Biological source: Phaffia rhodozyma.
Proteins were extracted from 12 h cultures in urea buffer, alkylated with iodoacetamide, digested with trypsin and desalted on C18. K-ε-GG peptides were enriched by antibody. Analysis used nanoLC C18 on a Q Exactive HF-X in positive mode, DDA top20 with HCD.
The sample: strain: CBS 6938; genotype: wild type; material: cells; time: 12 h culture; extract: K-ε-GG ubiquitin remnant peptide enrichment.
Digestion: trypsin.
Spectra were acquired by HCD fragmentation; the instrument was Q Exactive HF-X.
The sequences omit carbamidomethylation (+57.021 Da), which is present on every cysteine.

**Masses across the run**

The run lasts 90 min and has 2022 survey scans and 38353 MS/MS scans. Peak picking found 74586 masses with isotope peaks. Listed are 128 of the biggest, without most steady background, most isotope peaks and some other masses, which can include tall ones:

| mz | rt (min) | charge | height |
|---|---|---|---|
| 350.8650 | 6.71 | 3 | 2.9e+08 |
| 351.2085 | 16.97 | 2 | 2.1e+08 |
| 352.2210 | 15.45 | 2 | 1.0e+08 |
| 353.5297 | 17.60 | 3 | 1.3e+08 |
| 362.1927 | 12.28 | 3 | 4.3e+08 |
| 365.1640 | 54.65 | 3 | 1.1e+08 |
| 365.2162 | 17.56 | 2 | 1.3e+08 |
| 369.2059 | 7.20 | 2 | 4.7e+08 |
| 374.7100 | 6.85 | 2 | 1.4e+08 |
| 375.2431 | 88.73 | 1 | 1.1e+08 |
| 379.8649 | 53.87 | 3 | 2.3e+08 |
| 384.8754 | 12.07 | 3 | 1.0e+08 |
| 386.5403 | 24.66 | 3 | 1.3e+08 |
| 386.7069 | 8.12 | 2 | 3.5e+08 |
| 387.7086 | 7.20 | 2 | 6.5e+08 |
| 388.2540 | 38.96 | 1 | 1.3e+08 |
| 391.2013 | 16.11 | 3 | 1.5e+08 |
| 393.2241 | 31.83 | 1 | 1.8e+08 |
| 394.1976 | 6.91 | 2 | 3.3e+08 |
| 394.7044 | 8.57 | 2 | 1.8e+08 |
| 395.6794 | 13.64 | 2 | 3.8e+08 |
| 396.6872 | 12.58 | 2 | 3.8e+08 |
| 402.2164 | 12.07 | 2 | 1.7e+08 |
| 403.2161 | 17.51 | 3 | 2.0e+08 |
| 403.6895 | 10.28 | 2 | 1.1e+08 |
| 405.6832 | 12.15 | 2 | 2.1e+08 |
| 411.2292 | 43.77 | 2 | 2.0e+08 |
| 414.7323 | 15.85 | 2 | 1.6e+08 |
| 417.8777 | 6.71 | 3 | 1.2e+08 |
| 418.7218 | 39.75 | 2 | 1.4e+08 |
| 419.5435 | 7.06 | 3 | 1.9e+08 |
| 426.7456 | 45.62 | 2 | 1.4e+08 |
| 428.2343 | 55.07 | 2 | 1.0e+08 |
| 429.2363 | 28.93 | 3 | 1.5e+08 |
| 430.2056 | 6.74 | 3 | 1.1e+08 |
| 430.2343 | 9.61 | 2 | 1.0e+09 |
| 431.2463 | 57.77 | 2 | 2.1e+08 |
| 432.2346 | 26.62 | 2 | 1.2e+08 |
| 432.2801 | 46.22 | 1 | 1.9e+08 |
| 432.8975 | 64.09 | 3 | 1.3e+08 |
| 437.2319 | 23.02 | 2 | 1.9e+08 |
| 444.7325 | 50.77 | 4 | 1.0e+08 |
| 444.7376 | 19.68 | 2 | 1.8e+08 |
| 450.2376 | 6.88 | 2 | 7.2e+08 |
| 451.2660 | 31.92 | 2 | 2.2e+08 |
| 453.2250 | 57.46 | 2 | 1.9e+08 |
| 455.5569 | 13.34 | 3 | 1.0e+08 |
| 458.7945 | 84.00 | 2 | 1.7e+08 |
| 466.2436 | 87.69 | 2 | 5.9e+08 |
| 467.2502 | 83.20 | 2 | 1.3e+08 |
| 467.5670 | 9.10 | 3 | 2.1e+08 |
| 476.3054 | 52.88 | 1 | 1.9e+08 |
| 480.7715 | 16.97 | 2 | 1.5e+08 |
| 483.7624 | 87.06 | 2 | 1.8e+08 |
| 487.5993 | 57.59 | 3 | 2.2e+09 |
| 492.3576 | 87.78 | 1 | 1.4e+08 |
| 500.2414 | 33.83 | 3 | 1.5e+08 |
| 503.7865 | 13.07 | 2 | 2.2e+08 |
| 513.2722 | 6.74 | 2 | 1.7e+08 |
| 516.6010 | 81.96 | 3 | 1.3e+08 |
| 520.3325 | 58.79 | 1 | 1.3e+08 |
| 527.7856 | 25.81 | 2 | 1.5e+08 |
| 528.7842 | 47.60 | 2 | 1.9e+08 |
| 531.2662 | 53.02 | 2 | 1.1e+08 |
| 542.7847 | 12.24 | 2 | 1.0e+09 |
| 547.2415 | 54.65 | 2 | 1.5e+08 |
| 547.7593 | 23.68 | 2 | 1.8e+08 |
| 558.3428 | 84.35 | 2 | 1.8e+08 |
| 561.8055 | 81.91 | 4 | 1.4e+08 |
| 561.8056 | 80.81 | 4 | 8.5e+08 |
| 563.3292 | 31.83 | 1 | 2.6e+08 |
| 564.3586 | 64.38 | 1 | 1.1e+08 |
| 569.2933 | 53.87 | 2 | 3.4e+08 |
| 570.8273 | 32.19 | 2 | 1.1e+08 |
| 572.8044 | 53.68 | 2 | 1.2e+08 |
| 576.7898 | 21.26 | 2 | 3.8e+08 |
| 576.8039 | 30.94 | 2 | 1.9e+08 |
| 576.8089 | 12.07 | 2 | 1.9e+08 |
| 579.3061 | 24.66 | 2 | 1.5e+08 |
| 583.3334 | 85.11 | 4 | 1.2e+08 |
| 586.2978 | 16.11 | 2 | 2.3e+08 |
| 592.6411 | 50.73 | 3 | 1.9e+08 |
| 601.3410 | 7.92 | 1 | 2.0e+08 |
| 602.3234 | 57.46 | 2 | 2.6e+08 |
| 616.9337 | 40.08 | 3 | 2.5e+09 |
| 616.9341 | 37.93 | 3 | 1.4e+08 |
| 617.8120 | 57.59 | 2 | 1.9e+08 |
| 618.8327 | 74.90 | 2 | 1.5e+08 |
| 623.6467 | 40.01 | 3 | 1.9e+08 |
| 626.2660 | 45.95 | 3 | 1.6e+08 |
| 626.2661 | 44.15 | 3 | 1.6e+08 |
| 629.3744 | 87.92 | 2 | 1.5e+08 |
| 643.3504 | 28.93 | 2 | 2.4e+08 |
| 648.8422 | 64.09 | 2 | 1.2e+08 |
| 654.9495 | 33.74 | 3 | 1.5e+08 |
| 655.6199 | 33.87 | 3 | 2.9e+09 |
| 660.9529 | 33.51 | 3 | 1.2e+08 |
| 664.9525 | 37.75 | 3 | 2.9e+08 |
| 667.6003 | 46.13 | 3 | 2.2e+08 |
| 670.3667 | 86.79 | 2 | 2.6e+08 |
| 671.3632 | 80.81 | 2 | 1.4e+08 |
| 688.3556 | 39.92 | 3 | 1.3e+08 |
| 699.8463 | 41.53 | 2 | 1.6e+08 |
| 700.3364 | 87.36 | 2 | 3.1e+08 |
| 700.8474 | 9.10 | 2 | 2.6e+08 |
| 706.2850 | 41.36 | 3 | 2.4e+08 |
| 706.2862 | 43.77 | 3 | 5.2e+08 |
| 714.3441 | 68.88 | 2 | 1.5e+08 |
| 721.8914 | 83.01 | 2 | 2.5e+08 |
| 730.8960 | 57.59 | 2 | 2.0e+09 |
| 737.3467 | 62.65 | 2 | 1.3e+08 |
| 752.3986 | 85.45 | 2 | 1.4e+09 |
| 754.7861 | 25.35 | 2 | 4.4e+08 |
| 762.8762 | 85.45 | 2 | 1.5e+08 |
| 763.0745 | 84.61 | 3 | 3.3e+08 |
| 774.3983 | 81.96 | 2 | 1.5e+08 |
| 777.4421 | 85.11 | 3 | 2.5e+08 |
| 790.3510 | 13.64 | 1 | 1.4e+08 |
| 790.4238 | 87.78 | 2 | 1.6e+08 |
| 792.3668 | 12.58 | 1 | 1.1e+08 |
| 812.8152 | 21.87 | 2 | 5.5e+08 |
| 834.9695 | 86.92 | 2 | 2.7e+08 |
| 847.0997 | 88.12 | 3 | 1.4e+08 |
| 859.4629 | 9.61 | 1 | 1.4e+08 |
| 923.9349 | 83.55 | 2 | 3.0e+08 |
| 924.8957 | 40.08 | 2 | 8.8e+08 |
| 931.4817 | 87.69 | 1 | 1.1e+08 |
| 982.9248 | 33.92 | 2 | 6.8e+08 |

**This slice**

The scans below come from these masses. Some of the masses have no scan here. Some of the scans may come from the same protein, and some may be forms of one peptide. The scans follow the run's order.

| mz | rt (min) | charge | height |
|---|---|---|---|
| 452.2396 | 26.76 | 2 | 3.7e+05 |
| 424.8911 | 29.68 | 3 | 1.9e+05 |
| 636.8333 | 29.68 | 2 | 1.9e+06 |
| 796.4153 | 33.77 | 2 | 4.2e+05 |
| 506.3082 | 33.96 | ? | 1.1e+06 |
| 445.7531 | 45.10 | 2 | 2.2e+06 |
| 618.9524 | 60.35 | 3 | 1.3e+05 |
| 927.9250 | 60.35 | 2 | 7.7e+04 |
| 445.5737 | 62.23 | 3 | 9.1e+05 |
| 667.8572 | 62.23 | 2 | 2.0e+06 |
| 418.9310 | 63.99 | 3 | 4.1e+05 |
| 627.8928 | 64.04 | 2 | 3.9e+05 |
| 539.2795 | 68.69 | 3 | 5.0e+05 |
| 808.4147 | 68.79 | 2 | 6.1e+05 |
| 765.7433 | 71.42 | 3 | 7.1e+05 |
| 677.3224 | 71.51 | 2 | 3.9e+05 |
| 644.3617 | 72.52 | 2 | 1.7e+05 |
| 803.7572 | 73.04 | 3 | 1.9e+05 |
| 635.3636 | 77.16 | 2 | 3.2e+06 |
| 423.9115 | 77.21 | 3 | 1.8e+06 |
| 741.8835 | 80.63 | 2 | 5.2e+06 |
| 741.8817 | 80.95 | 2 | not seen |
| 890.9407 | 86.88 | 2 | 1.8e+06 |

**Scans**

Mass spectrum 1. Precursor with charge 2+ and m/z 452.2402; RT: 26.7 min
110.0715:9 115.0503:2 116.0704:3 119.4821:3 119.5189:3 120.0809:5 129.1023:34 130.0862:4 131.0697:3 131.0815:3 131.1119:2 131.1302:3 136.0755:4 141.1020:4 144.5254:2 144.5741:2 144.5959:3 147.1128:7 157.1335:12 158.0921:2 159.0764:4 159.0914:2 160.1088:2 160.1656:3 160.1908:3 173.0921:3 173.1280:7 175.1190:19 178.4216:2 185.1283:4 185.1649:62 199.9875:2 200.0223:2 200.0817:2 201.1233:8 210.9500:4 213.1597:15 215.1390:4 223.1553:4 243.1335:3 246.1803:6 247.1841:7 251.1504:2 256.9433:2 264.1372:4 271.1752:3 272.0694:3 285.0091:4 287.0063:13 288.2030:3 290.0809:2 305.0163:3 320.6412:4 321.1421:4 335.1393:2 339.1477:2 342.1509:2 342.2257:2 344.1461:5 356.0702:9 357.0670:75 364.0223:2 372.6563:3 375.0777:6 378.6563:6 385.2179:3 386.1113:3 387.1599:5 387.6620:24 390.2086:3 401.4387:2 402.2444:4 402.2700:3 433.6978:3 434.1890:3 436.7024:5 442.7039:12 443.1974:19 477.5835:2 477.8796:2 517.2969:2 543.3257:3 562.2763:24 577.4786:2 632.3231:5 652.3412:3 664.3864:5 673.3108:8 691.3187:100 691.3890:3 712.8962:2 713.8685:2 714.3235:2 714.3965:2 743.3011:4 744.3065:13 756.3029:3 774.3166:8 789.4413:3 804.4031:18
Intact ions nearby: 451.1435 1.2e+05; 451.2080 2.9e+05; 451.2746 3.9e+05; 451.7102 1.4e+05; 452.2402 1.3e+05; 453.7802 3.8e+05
Fragment ions:
y1+	175.1190
y2+	288.2030
y3+	402.2444
y4+	562.2763
y5+	691.3187
y6+	804.4031
b2+	213.1597
y1-NH3+	158.0921
y2-NH3+	271.1752
y3-NH3+	385.2179
y5-H2O+	673.3108
a2+	185.1649
Peptide call: VIECNLR, probability 0.99
From: Ammonium-dependent carbamoyl phosphate synthetase (A0A0F7SR08, Phaffia rhodozyma)

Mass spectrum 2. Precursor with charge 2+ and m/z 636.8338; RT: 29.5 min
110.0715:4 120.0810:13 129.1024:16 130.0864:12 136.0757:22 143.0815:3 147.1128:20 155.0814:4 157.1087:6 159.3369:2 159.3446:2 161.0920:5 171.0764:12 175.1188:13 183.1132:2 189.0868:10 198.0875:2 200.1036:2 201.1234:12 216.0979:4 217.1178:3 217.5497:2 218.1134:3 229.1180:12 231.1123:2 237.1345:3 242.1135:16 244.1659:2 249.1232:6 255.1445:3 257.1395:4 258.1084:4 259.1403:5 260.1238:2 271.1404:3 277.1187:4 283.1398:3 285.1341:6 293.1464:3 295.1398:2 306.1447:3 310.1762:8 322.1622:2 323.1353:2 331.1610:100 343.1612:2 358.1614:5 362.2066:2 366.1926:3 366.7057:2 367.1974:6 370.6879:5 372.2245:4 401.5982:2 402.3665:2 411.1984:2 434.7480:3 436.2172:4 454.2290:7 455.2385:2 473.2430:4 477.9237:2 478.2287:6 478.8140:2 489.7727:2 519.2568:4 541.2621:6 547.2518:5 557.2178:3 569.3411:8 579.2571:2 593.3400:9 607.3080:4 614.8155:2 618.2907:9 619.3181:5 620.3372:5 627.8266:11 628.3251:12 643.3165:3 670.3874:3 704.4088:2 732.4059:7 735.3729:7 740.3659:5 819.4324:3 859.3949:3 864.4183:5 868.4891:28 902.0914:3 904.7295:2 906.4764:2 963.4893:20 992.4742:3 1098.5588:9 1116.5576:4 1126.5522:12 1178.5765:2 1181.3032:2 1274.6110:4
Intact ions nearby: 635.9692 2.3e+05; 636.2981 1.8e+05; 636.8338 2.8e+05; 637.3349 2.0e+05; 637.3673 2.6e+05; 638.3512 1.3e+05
Fragment ions:
y1+	147.1128
y2+	310.1762
y3+	367.1974
y4+	454.2290
y5+	541.2621
y10+	1116.5576
b5+	619.3181
b6+	732.4059
b6++	366.7057
b7+	819.4324
b8+	906.4764
b9+	963.4893
b10+	1126.5522
y1-H2O+	129.1024
y1-NH3+	130.0864
y2-NH3+	293.1464
y4-H2O+	436.2172
b2-NH3+	237.1345
b9-H2O++	473.2430
a6+	704.4088
a10+	1098.5588
precursor-H2O++	627.8266
precursor-NH3++	628.3251
Y immonium	136.0757
Peptide call: RPTTYISSGYK, probability 0.99
From: Ammonium-dependent carbamoyl phosphate synthetase (A0A0F7SR08, Phaffia rhodozyma)

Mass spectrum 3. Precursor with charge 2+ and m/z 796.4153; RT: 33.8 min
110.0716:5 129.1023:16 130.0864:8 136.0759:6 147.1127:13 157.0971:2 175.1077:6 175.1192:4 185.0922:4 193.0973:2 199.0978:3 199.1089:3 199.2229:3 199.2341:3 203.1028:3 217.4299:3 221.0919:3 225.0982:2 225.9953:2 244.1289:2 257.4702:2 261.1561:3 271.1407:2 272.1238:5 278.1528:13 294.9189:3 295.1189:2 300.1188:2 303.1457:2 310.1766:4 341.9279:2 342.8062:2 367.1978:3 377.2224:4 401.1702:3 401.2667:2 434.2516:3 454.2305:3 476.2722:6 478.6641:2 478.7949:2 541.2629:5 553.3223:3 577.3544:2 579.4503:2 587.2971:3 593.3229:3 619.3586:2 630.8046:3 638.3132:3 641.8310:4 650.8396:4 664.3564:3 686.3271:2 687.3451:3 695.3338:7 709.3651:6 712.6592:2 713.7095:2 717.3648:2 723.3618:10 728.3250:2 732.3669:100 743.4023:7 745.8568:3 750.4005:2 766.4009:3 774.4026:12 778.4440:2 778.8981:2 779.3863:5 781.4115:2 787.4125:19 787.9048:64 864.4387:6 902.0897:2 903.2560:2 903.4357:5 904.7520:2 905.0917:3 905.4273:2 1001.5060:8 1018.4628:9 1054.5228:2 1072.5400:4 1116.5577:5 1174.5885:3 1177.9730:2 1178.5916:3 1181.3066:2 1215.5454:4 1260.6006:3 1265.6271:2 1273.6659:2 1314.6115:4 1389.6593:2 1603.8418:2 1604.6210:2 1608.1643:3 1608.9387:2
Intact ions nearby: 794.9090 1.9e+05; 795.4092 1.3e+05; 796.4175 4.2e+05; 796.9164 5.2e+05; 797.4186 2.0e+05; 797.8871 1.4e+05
Compared with scan 2, this peptide measures about 319.16 Da heavier. Recurring here: scan 2's y1+, y2+, y3+, y4+, y5+ and y10+.
Fragment ions:
y1+	147.1127
y2+	310.1766
y3+	367.1978
y4+	454.2305
y5+	541.2629
y10+	1116.5577
b3+	476.2722
b11++	641.8310
b12++	723.3618
y1-H2O+	129.1023
y1-NH3+	130.0864
b2-NH3+	303.1457
b11-NH3+	1265.6271
precursor-H2O++	787.4125
precursor-NH3++	787.9048
Y immonium	136.0759
Peptide call: YRRPTTYISSGYK, probability 0.90
From: Ammonium-dependent carbamoyl phosphate synthetase (A0A0F7SR08, Phaffia rhodozyma)

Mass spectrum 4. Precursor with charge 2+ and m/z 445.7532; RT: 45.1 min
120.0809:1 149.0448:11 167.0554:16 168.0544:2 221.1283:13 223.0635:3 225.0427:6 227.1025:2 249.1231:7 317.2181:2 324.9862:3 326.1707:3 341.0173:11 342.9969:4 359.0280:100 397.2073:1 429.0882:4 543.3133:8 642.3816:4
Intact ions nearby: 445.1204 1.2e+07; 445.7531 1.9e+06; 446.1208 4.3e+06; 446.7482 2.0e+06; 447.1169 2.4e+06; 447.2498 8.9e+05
Fragment ions:
y3+	317.2181
y5+	543.3133
y6+	642.3816
b2+	249.1231
a2+	221.1283
F immonium	120.0809
Peptide call: TFVPEVAK, probability 0.70
From: Ammonium-dependent carbamoyl phosphate synthetase (A0A0F7SR08, Phaffia rhodozyma), if the peptide is right

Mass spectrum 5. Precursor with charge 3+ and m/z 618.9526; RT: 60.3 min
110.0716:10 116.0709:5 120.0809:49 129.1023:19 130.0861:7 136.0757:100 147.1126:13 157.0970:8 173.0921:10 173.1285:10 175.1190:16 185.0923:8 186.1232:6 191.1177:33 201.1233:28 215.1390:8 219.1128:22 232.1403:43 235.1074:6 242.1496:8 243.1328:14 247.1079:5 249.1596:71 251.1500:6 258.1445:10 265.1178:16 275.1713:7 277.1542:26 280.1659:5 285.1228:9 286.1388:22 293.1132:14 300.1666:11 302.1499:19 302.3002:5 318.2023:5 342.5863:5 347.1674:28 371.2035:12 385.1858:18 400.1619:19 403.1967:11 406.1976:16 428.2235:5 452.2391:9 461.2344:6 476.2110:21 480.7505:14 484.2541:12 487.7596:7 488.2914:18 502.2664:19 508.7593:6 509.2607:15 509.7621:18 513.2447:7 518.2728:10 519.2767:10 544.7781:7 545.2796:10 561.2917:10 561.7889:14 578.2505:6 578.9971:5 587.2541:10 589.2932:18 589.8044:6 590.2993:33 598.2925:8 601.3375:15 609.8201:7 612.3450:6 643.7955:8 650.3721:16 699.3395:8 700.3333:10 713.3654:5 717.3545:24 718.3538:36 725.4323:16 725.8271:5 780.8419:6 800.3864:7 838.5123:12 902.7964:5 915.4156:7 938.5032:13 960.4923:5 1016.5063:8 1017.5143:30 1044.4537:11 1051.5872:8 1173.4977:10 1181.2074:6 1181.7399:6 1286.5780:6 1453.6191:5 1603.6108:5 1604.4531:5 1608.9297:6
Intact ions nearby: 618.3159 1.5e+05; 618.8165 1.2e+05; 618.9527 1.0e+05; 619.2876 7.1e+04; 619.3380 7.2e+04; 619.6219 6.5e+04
Fragment ions:
y1+	147.1126
y2+	275.1713
y4+	461.2344
y5+	598.2925
y6+	699.3395
y7+	800.3864
y8+	915.4156
y9+	1044.4537
y10+	1173.4977
y10++	587.2541
y11+	1286.5780
y11++	643.7955
b2+	277.1542
b3+	406.1976
y1-H2O+	129.1023
y1-NH3+	130.0861
y2-NH3+	258.1445
y10-H2O++	578.2505
y13-H2O++	780.8419
a2+	249.1596
int. LEYL	519.2767
H immonium	110.0716
Y immonium	136.0757
Peptide call: YLEYLEEDTTHDAQK, probability 0.99
From: Ammonium-dependent carbamoyl phosphate synthetase (A0A0F7SR08, Phaffia rhodozyma)
Likely co-fragmented peptide: DFHLLSHLQK, charge 2, m/z 619.34; its peaks: b3+ 400.1619, b4+ 513.2447, y5+ 612.3450, b6+ 713.3654, y6+ 725.4323, y7+ 838.5123

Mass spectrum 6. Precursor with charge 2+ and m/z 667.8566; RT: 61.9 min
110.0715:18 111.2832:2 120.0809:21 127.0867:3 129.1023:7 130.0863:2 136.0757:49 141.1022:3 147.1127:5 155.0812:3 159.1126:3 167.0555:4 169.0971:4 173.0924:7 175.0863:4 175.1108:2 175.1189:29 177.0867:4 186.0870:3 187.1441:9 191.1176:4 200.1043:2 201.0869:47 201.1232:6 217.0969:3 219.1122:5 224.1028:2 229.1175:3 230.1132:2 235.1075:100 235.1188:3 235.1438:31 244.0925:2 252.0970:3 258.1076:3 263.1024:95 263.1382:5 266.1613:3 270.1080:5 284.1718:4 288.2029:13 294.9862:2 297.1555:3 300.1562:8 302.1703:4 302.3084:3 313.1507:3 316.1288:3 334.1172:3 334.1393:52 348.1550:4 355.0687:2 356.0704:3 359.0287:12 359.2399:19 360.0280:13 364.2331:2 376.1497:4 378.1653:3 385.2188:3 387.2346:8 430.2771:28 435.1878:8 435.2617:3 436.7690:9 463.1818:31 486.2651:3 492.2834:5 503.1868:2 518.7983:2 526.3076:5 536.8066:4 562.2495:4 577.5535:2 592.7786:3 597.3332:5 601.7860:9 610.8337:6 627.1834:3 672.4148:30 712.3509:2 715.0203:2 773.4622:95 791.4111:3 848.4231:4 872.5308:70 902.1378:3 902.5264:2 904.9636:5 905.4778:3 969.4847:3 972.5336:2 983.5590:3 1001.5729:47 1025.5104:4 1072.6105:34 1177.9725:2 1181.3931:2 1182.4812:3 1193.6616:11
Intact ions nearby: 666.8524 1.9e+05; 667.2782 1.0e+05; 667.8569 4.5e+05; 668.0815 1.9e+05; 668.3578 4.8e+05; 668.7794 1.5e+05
Fragment ions:
y1+	175.1189
y2+	288.2029
y3+	359.2399
y4+	430.2771
y5+	672.4148
y6+	773.4622
y6++	387.2346
y7+	872.5308
y7++	436.7690
y8+	1001.5729
y9+	1072.6105
y9++	536.8066
b2+	263.1024
b3+	334.1393
b4+	463.1818
b5+	562.2495
y8-H2O+	983.5590
y8-H2O++	492.2834
b3-H2O+	316.1288
a2+	235.1075
a4+	435.1878
int. AE-CO	173.0924
int. FA-CO	191.1176
int. AE	201.0869
int. VT	201.1232
int. FA	219.1122
int. EV	229.1175
int. AEV	300.1562
int. FAE	348.1550
int. K[GG]AA	385.2188
int. TK[GG]AA	486.2651
F immonium	120.0809
Peptide call: DFAEVTK[GG]AAIR, probability 0.99
From: Ammonium-dependent carbamoyl phosphate synthetase (A0A0F7SR08, Phaffia rhodozyma)

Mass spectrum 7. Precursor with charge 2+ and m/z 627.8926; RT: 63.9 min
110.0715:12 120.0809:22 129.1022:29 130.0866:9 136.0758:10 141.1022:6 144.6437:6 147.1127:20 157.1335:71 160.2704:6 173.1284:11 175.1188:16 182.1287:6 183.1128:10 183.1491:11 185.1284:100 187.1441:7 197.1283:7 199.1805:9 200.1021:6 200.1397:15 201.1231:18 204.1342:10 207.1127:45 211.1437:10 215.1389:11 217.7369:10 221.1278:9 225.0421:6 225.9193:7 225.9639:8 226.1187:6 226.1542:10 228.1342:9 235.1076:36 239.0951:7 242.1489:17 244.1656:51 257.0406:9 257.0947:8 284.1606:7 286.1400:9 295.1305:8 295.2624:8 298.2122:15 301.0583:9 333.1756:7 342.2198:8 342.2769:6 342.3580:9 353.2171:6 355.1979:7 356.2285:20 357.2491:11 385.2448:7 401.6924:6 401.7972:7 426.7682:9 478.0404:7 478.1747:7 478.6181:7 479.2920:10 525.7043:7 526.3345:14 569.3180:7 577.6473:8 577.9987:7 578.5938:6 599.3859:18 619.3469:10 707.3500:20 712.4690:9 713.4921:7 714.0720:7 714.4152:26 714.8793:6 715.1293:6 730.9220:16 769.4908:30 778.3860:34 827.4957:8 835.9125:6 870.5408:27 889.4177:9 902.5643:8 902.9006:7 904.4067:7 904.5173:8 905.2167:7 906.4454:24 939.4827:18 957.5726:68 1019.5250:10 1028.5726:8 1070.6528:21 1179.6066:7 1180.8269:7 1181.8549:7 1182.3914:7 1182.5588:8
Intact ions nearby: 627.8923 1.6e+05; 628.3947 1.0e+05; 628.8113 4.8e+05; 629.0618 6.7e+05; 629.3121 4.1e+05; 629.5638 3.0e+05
Fragment ions:
y1+	147.1127
y2+	244.1656
y3+	357.2491
y4+	599.3859
y5+	712.4690
y6+	769.4908
y7+	870.5408
y8+	957.5726
y8++	479.2920
y9+	1070.6528
b2+	185.1284
b3+	298.2122
b4+	385.2448
y1-H2O+	129.1022
y1-NH3+	130.0866
y2-H2O+	226.1542
y7-H2O++	426.7682
a2+	157.1335
int. GIK[GG]I	526.3345
Peptide call: ALISTGIK[GG]IPK, probability 0.99
From: Ammonium-dependent carbamoyl phosphate synthetase (A0A0F7SR08, Phaffia rhodozyma)

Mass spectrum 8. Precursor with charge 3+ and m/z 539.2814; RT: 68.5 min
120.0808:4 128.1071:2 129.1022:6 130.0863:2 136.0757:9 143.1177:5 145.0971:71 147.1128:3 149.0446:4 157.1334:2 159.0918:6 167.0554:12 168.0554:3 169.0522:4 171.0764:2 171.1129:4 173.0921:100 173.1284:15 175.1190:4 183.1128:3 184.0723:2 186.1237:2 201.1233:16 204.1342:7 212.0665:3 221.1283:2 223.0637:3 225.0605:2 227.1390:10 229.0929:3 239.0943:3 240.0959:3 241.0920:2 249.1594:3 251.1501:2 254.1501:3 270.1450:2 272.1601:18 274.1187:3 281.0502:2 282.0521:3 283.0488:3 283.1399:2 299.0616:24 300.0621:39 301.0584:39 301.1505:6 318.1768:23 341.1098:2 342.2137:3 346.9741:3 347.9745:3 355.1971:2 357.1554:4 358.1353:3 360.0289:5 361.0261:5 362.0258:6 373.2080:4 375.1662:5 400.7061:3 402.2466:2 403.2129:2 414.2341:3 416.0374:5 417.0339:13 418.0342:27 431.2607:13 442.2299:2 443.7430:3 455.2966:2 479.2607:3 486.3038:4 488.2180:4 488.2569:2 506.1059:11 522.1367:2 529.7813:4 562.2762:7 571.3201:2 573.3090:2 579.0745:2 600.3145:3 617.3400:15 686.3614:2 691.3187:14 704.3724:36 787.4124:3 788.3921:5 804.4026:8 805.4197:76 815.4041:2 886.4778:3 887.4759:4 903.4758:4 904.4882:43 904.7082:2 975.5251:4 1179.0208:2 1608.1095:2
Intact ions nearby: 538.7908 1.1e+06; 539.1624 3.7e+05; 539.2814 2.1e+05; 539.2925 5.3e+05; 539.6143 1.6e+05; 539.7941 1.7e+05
Relative to scan 1, the neutral mass is about 712.36 Da heavier. Shared peaks include scan 1's y1+, y3+, y4+, y5+ and y6+.
Fragment ions:
y1+	175.1190
y3+	402.2466
y4+	562.2762
y5+	691.3187
y6+	804.4026
y7+	903.4758
y8++	573.3090
b2+	229.0929
b3+	358.1353
b2-NH3+	212.0665
b3-NH3+	341.1098
Peptide call: NNEIK[GG]VIECNLR, probability 0.90
From: Ammonium-dependent carbamoyl phosphate synthetase (A0A0F7SR08, Phaffia rhodozyma)

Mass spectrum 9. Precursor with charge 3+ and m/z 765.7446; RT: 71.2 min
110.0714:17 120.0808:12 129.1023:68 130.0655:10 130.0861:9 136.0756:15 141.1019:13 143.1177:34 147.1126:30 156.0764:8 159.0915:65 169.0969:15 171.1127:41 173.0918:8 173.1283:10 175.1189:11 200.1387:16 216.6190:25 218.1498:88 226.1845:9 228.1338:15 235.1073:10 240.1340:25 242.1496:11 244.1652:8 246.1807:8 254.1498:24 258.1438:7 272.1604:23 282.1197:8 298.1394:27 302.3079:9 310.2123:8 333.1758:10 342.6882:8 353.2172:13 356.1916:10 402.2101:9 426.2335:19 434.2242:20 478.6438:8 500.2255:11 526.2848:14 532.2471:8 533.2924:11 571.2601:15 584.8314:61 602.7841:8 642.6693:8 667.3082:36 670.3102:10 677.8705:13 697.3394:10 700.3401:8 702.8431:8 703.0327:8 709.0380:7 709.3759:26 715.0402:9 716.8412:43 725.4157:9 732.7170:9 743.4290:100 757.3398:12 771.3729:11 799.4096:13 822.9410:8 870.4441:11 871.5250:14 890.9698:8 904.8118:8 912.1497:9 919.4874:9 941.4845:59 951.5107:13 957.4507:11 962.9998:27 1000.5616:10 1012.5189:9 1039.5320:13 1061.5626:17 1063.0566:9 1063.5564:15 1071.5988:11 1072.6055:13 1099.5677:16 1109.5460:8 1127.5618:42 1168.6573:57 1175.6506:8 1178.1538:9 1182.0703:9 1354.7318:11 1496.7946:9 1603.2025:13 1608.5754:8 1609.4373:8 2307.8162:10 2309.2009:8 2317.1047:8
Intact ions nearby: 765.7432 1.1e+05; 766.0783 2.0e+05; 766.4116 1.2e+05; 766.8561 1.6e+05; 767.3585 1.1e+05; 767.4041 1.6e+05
Fragment ions:
y1+	147.1126
y2+	218.1498
y3+	333.1758
y4+	434.2242
y5+	533.2924
y7+	743.4290
y8+	871.5250
y9+	1000.5616
y10+	1071.5988
y11+	1168.6573
y11++	584.8314
y12+	1354.7318
y12++	677.8705
y16++	890.9698
y17++	919.4874
y18++	962.9998
y20++	1063.0566
y20+++	709.0380
y21+++	732.7170
b2+	171.1127
b3+	272.1604
b8+	799.4096
b9+	870.4441
b10+	941.4845
b11+	1127.5618
b20++	1039.5320
y1-H2O+	129.1023
y1-NH3+	130.0861
y2-H2O+	200.1387
y5-H2O++	258.1438
y7-H2O+	725.4157
b3-H2O+	254.1498
b4-H2O+	353.2172
b11-H2O+	1109.5460
a2+	143.1177
a3+	244.1652
a11+	1099.5677
int. PA-CO	141.1019
int. PA	169.0969
int. AT	173.0918
int. SGH	282.1197
int. PAE	298.1394
int. PIV	310.2123
int. PAEK	426.2335
int. PIVTD	526.2848
H immonium	110.0714
F immonium	120.0808
W immonium	159.0915
y20++ isotope	1063.5564
y10+ isotope	1072.6055
Peptide call: VATVSGHFAAWPAEKPIVTDAK, probability 0.99
From: Ammonium-dependent carbamoyl phosphate synthetase (A0A0F7SR08, Phaffia rhodozyma)

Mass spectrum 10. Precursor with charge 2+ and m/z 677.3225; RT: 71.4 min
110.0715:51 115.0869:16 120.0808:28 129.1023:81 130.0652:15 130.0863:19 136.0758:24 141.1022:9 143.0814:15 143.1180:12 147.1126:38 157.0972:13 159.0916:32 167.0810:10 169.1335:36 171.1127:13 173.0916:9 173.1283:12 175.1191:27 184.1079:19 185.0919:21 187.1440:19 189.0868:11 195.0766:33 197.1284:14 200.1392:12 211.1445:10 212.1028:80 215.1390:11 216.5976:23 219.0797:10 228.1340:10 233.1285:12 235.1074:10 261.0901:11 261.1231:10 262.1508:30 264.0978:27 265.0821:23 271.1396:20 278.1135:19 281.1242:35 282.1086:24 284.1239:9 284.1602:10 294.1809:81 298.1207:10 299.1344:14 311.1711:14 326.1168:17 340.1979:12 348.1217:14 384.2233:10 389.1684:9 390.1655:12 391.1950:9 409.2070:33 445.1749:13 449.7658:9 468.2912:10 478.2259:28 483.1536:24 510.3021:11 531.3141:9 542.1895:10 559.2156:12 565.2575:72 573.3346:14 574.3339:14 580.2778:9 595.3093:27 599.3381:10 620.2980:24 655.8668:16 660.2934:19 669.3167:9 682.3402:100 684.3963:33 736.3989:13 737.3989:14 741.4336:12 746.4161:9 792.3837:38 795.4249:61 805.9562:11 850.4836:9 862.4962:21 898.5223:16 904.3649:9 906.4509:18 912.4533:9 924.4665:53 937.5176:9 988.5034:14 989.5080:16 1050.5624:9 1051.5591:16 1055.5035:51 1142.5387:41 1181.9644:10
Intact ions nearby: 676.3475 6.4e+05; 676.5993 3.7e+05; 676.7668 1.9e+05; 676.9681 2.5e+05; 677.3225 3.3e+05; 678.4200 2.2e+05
Fragment ions:
y1+	147.1126
y2+	294.1809
y3+	409.2070
y5+	595.3093
y6+	682.3402
y7+	795.4249
y8+	924.4665
y9+	1055.5035
y10+	1142.5387
y11++	620.2980
b2+	212.1028
b3+	299.1344
b5+	559.2156
y1-H2O+	129.1023
y1-NH3+	130.0863
y3-H2O+	391.1950
y8-H2O+	906.4509
b2-NH3+	195.0766
b3-H2O+	281.1242
b3-NH3+	282.1086
b5-NH3+	542.1895
a2+	184.1079
a3+	271.1396
int. SME	348.1217
int. SSVD	389.1684
int. PSME	445.1749
F immonium	120.0808
Peptide call: NPSMEISSVDFK, probability 0.99
From: Ammonium-dependent carbamoyl phosphate synthetase (A0A0F7SR08, Phaffia rhodozyma)

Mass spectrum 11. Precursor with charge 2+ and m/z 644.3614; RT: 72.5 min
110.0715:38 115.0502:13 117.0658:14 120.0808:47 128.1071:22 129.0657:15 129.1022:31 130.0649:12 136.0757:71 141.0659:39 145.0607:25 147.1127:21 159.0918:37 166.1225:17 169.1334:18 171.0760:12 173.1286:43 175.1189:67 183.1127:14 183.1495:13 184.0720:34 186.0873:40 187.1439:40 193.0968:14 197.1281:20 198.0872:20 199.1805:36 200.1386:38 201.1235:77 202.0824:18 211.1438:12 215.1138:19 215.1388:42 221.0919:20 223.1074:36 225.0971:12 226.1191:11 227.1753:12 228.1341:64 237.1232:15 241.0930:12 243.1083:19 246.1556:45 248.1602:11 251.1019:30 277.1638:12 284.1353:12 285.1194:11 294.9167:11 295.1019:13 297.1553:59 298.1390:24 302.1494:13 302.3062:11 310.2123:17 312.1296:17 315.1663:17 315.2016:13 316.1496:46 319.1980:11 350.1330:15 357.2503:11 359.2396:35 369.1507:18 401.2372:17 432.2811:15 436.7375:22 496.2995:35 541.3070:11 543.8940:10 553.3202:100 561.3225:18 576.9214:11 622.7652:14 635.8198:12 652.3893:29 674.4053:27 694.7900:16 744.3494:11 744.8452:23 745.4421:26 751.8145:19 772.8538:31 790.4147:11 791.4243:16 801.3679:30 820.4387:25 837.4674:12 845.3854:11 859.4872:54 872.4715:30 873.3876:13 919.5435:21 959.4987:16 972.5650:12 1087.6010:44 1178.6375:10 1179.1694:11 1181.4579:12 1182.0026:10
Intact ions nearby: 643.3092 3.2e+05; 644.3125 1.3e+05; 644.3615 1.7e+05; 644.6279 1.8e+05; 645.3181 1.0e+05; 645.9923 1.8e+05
Fragment ions:
y1+	147.1127
y2+	248.1602
y3+	319.1980
y4+	432.2811
y5+	561.3225
y6+	674.4053
y7+	745.4421
y8+	859.4872
y9+	972.5650
y10+	1087.6010
b2+	201.1235
b3+	316.1496
y1-H2O+	129.1022
b2-H2O+	183.1127
b3-H2O+	298.1390
a2+	173.1286
Peptide call: VTDINAIELATK, probability 0.99
From: Ammonium-dependent carbamoyl phosphate synthetase (A0A0F7SR08, Phaffia rhodozyma)

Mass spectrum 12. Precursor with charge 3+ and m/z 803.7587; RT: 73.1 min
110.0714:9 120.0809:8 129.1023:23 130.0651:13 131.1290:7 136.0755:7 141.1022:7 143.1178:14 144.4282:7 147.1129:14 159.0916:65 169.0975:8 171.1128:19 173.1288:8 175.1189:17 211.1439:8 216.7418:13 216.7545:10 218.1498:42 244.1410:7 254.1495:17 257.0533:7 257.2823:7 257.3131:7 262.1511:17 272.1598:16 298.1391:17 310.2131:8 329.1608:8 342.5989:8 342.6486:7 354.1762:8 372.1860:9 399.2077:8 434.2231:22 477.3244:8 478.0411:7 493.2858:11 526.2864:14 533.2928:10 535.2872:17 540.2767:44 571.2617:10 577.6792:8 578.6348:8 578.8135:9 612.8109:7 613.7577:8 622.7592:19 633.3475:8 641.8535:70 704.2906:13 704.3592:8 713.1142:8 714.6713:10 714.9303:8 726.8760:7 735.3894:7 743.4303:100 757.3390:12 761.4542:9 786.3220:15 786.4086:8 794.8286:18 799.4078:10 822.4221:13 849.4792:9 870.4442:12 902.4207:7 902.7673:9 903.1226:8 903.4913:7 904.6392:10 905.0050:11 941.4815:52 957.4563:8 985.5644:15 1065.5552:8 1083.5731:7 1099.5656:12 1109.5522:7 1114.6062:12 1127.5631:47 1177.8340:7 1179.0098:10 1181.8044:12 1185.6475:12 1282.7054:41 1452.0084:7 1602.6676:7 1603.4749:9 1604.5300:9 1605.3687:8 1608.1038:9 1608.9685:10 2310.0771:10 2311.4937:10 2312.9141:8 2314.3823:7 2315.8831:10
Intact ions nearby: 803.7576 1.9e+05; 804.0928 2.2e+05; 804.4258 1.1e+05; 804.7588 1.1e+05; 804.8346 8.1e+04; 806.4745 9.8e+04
Compared with scan 9, the neutral mass is about 114.04 Da heavier. Recurring here: that scan's b9+, b10+, b11+, y1+, y2+, y4+, y5+ and y7+. Moved by the same mass, divided by the ion's charge: that scan's y8+ to 985.5644, y9+ to 1114.6062, y10+ to 1185.6475, y11+ to 1282.7054, y11++ to 641.8535.
Fragment ions:
y1+	147.1129
y2+	218.1498
y4+	434.2231
y5+	533.2928
y7+	743.4303
y8+	985.5644
y8++	493.2858
y9+	1114.6062
y10+	1185.6475
y11+	1282.7054
y11++	641.8535
b2+	171.1128
b3+	272.1598
b8+	799.4078
b9+	870.4442
b10+	941.4815
b11+	1127.5631
b12++	612.8109
y1-H2O+	129.1023
y11-NH3++	633.3475
b3-H2O+	254.1495
b11-H2O+	1109.5522
a2+	143.1178
a11+	1099.5656
int. PA-CO	141.1022
int. PA	169.0975
int. PI	211.1439
int. PAE	298.1391
int. PIV	310.2131
int. AAW	329.1608
int. EK[GG]-H2O	354.1762
int. EK[GG]	372.1860
int. PIVTD	526.2864
int. PAEK[GG]	540.2767
H immonium	110.0714
F immonium	120.0809
W immonium	159.0916
Peptide call: VATVSGHFAAWPAEK[GG]PIVTDAK, probability 0.99
From: Ammonium-dependent carbamoyl phosphate synthetase (A0A0F7SR08, Phaffia rhodozyma)

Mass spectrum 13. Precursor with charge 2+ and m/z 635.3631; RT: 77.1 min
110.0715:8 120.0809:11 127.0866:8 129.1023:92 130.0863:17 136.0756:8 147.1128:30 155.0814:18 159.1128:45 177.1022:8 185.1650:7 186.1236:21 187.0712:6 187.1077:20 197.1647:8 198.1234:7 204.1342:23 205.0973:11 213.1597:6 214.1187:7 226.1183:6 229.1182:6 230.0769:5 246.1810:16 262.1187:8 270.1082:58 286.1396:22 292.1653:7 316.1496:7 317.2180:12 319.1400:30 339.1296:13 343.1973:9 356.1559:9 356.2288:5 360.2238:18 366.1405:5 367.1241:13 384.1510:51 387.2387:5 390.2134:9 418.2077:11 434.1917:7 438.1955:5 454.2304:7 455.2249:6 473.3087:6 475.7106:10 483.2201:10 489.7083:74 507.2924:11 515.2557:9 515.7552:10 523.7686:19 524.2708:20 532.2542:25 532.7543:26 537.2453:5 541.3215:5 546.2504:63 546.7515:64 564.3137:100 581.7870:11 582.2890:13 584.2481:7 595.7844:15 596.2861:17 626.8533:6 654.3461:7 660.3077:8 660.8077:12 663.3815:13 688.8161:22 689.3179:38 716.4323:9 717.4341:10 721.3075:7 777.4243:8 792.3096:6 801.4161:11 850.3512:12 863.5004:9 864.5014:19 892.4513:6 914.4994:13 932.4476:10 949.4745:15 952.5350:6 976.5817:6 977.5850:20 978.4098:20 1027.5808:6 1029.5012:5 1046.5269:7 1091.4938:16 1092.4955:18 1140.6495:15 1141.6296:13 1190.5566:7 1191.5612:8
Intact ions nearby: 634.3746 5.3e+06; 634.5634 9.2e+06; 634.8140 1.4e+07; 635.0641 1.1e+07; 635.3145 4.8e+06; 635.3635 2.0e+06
Fragment ions:
y1+	147.1128
y4+	454.2304
y6+	654.3461
y7+	801.4161
y8+	914.4994
y9+	1027.5808
y10+	1141.6296
b3+	356.2288
y1-H2O+	129.1023
y1-NH3+	130.0863
b2-NH3+	226.1183
precursor-NH3++	626.8533
F immonium	120.0809
Y immonium	136.0756
Peptide call: KNILFSIGSYK, probability 0.90
From: Ammonium-dependent carbamoyl phosphate synthetase (A0A0F7SR08, Phaffia rhodozyma)
Likely co-fragmented peptide: KYLFGSVGVLGK, charge 2, m/z 634.37; its peaks: y2+ 204.1342, b2+ 292.1653, y3+ 317.2180, y5+ 473.3087, y8+ 716.4323, y9+ 863.5004, y10+ 976.5817

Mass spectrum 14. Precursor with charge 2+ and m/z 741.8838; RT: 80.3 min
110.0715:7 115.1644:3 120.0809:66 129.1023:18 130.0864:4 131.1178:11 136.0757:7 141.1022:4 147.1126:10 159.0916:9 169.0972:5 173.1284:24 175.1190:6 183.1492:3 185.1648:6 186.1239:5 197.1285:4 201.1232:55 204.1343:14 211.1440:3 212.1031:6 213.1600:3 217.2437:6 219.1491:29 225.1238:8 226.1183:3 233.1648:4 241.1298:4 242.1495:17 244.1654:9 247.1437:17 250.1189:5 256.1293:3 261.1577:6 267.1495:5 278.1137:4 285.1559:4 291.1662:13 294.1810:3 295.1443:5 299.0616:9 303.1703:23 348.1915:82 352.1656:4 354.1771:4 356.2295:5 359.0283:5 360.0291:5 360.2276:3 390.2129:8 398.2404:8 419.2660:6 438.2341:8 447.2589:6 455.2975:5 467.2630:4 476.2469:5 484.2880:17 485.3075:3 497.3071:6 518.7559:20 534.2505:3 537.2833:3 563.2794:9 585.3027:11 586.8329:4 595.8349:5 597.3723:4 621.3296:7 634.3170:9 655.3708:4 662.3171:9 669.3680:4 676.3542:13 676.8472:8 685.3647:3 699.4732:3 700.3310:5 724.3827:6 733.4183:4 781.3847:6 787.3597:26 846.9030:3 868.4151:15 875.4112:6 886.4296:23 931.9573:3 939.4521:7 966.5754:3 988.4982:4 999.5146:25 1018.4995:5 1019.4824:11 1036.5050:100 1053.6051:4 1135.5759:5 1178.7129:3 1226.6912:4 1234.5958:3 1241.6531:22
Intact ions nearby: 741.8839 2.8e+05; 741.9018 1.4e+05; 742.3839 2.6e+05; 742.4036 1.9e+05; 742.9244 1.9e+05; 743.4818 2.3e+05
Fragment ions:
y1+	147.1126
y2+	261.1577
y4+	476.2469
y5+	563.2794
y6+	634.3170
y7+	781.3847
y8+	868.4151
y9+	939.4521
y10+	1036.5050
y10++	518.7559
y11+	1135.5759
b2+	201.1232
b3+	348.1915
b4+	447.2589
y1-H2O+	129.1023
y1-NH3+	130.0864
y10-H2O+	1018.4995
y10-NH3+	1019.4824
a2+	173.1284
a4+	419.2660
int. PA-CO	141.1022
int. PA	169.0972
int. VP	197.1285
int. FV-CO	219.1491
int. FV	247.1437
int. PAS	256.1293
int. LFV	360.2276
F immonium	120.0809
Peptide call: SLFVPASFASNTNK, probability 0.99
From: Ammonium-dependent carbamoyl phosphate synthetase (A0A0F7SR08, Phaffia rhodozyma)

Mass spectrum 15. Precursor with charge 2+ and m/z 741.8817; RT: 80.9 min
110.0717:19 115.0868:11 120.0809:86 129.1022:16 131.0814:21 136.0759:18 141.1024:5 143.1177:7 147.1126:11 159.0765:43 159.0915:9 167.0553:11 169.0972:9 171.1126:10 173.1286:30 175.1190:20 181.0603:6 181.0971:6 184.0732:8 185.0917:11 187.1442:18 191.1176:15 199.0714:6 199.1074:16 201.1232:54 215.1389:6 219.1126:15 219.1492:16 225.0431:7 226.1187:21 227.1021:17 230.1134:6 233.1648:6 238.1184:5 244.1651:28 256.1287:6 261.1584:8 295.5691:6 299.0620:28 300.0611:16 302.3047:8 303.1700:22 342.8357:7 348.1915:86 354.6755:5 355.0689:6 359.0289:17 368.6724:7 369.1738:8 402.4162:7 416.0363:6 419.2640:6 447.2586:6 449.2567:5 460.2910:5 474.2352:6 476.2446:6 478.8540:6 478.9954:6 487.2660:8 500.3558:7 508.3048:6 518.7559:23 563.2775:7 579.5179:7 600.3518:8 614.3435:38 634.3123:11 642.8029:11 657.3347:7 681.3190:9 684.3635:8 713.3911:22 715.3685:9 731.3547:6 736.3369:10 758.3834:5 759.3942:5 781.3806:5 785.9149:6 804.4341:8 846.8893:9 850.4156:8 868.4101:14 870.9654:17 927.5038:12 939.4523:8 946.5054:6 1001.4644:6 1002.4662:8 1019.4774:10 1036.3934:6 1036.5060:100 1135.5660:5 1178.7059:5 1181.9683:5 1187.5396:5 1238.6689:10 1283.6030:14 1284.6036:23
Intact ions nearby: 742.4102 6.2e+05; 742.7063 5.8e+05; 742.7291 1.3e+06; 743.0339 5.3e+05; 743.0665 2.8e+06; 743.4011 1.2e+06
The same precursor as scan 14. Shared peaks include scan 14's y5+, y6+, y7+, y8+, y9+, y10+, y10++ and y11+.
Fragment ions:
y1+	147.1126
y2+	261.1584
y4+	476.2446
y5+	563.2775
y6+	634.3123
y7+	781.3806
y8+	868.4101
y9+	939.4523
y10+	1036.5060
y10++	518.7559
y11+	1135.5660
b2+	201.1232
b3+	348.1915
b4+	447.2586
y1-H2O+	129.1022
y10-NH3+	1019.4774
b7-H2O+	684.3635
a2+	173.1286
a4+	419.2640
int. PAS-H2O	238.1184
int. PAS	256.1287
int. PASFA	474.2352
F immonium	120.0809
Peptide call: SLFVPASFASNTNK, probability 0.99
From: Ammonium-dependent carbamoyl phosphate synthetase (A0A0F7SR08, Phaffia rhodozyma)

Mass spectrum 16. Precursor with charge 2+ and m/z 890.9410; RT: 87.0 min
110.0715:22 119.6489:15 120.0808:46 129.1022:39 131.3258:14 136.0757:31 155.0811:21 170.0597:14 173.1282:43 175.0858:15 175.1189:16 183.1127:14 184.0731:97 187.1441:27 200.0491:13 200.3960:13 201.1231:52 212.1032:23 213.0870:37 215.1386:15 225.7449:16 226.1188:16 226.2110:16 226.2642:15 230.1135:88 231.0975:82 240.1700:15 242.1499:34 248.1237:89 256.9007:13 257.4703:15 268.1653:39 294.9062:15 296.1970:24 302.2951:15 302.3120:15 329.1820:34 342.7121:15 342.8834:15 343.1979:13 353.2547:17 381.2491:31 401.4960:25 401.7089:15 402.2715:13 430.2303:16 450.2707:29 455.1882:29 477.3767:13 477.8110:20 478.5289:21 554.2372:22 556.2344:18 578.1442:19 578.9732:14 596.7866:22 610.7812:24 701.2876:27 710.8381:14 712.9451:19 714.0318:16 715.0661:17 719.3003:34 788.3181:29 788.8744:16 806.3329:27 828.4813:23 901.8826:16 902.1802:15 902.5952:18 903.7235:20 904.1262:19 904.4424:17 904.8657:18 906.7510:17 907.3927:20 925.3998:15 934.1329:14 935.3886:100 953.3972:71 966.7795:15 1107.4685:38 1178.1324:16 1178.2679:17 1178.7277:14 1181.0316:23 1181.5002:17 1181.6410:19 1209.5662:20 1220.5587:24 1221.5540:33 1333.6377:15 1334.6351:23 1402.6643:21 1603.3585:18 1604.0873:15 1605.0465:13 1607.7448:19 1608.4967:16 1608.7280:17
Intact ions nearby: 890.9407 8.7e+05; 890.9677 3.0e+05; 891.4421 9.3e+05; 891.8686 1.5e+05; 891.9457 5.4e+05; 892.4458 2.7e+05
Fragment ions:
y2+	248.1237
y8+	828.4813
b4+	455.1882
b5+	556.2344
b6+	719.3003
b7+	806.3329
b8+	953.3972
b10+	1107.4685
b10++	554.2372
b11+	1220.5587
b11++	610.7812
b12+	1333.6377
b13++	710.8381
y2-H2O+	230.1135
y2-NH3+	231.0975
y3-H2O+	343.1979
y4-H2O+	430.2303
b6-H2O+	701.2876
b7-H2O+	788.3181
b8-H2O+	935.3886
b13-H2O+	1402.6643
a8+	925.3998
int. PGL	268.1653
int. SIQ	329.1820
int. PGLI	381.2491
H immonium	110.0715
F immonium	120.0808
Y immonium	136.0757
b11+ isotope	1221.5540
b12+ isotope	1334.6351
Peptide call: TSHETYSFPGLISIQT, probability 0.99
From: Ammonium-dependent carbamoyl phosphate synthetase (A0A0F7SR08, Phaffia rhodozyma)

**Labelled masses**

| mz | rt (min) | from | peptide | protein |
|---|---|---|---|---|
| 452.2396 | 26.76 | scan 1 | VIECNLR | Ammonium-dependent carbamoyl phosphate synthetase (A0A0F7SR08) |
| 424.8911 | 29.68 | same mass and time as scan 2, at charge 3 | RPTTYISSGYK | Ammonium-dependent carbamoyl phosphate synthetase (A0A0F7SR08) |
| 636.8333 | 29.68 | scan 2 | RPTTYISSGYK | Ammonium-dependent carbamoyl phosphate synthetase (A0A0F7SR08) |
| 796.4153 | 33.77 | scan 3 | YRRPTTYISSGYK | Ammonium-dependent carbamoyl phosphate synthetase (A0A0F7SR08) |
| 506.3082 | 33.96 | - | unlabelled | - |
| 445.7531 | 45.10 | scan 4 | TFVPEVAK (uncertain) | Ammonium-dependent carbamoyl phosphate synthetase (A0A0F7SR08), if the peptide is right |
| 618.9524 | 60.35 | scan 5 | YLEYLEEDTTHDAQK | Ammonium-dependent carbamoyl phosphate synthetase (A0A0F7SR08) |
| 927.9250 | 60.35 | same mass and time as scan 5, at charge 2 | YLEYLEEDTTHDAQK | Ammonium-dependent carbamoyl phosphate synthetase (A0A0F7SR08) |
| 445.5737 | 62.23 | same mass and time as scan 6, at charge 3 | DFAEVTK[GG]AAIR | Ammonium-dependent carbamoyl phosphate synthetase (A0A0F7SR08) |
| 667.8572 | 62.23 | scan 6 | DFAEVTK[GG]AAIR | Ammonium-dependent carbamoyl phosphate synthetase (A0A0F7SR08) |
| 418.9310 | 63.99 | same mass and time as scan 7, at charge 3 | ALISTGIK[GG]IPK | Ammonium-dependent carbamoyl phosphate synthetase (A0A0F7SR08) |
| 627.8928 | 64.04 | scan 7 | ALISTGIK[GG]IPK | Ammonium-dependent carbamoyl phosphate synthetase (A0A0F7SR08) |
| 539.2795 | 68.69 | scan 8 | NNEIK[GG]VIECNLR | Ammonium-dependent carbamoyl phosphate synthetase (A0A0F7SR08) |
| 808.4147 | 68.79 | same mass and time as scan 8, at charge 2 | NNEIK[GG]VIECNLR | Ammonium-dependent carbamoyl phosphate synthetase (A0A0F7SR08) |
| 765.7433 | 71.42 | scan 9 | VATVSGHFAAWPAEKPIVTDAK | Ammonium-dependent carbamoyl phosphate synthetase (A0A0F7SR08) |
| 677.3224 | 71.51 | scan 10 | NPSMEISSVDFK | Ammonium-dependent carbamoyl phosphate synthetase (A0A0F7SR08) |
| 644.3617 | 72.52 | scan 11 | VTDINAIELATK | Ammonium-dependent carbamoyl phosphate synthetase (A0A0F7SR08) |
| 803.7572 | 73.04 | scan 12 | VATVSGHFAAWPAEK[GG]PIVTDAK | Ammonium-dependent carbamoyl phosphate synthetase (A0A0F7SR08) |
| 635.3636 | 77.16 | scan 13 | KNILFSIGSYK | Ammonium-dependent carbamoyl phosphate synthetase (A0A0F7SR08) |
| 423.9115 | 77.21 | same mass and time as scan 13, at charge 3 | KNILFSIGSYK | Ammonium-dependent carbamoyl phosphate synthetase (A0A0F7SR08) |
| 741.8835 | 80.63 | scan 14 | SLFVPASFASNTNK | Ammonium-dependent carbamoyl phosphate synthetase (A0A0F7SR08) |
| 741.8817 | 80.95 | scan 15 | SLFVPASFASNTNK | Ammonium-dependent carbamoyl phosphate synthetase (A0A0F7SR08) |
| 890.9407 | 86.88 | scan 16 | TSHETYSFPGLISIQT | Ammonium-dependent carbamoyl phosphate synthetase (A0A0F7SR08) |

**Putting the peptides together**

- Scans 1, 2, 3, 5, 6, 7, 8, 9, 10, 11, 12, 13, 14, 15 and 16: 13 peptides of Ammonium-dependent carbamoyl phosphate synthetase (A0A0F7SR08, Phaffia rhodozyma). These scans cover residues 1371-1382, 1393-1404, 1467-1488, 1526-1540, 1566-1578, 1607-1634, 1646-1656 and 1718-1753 of its 2335 residues. Scan 4 may belong here too.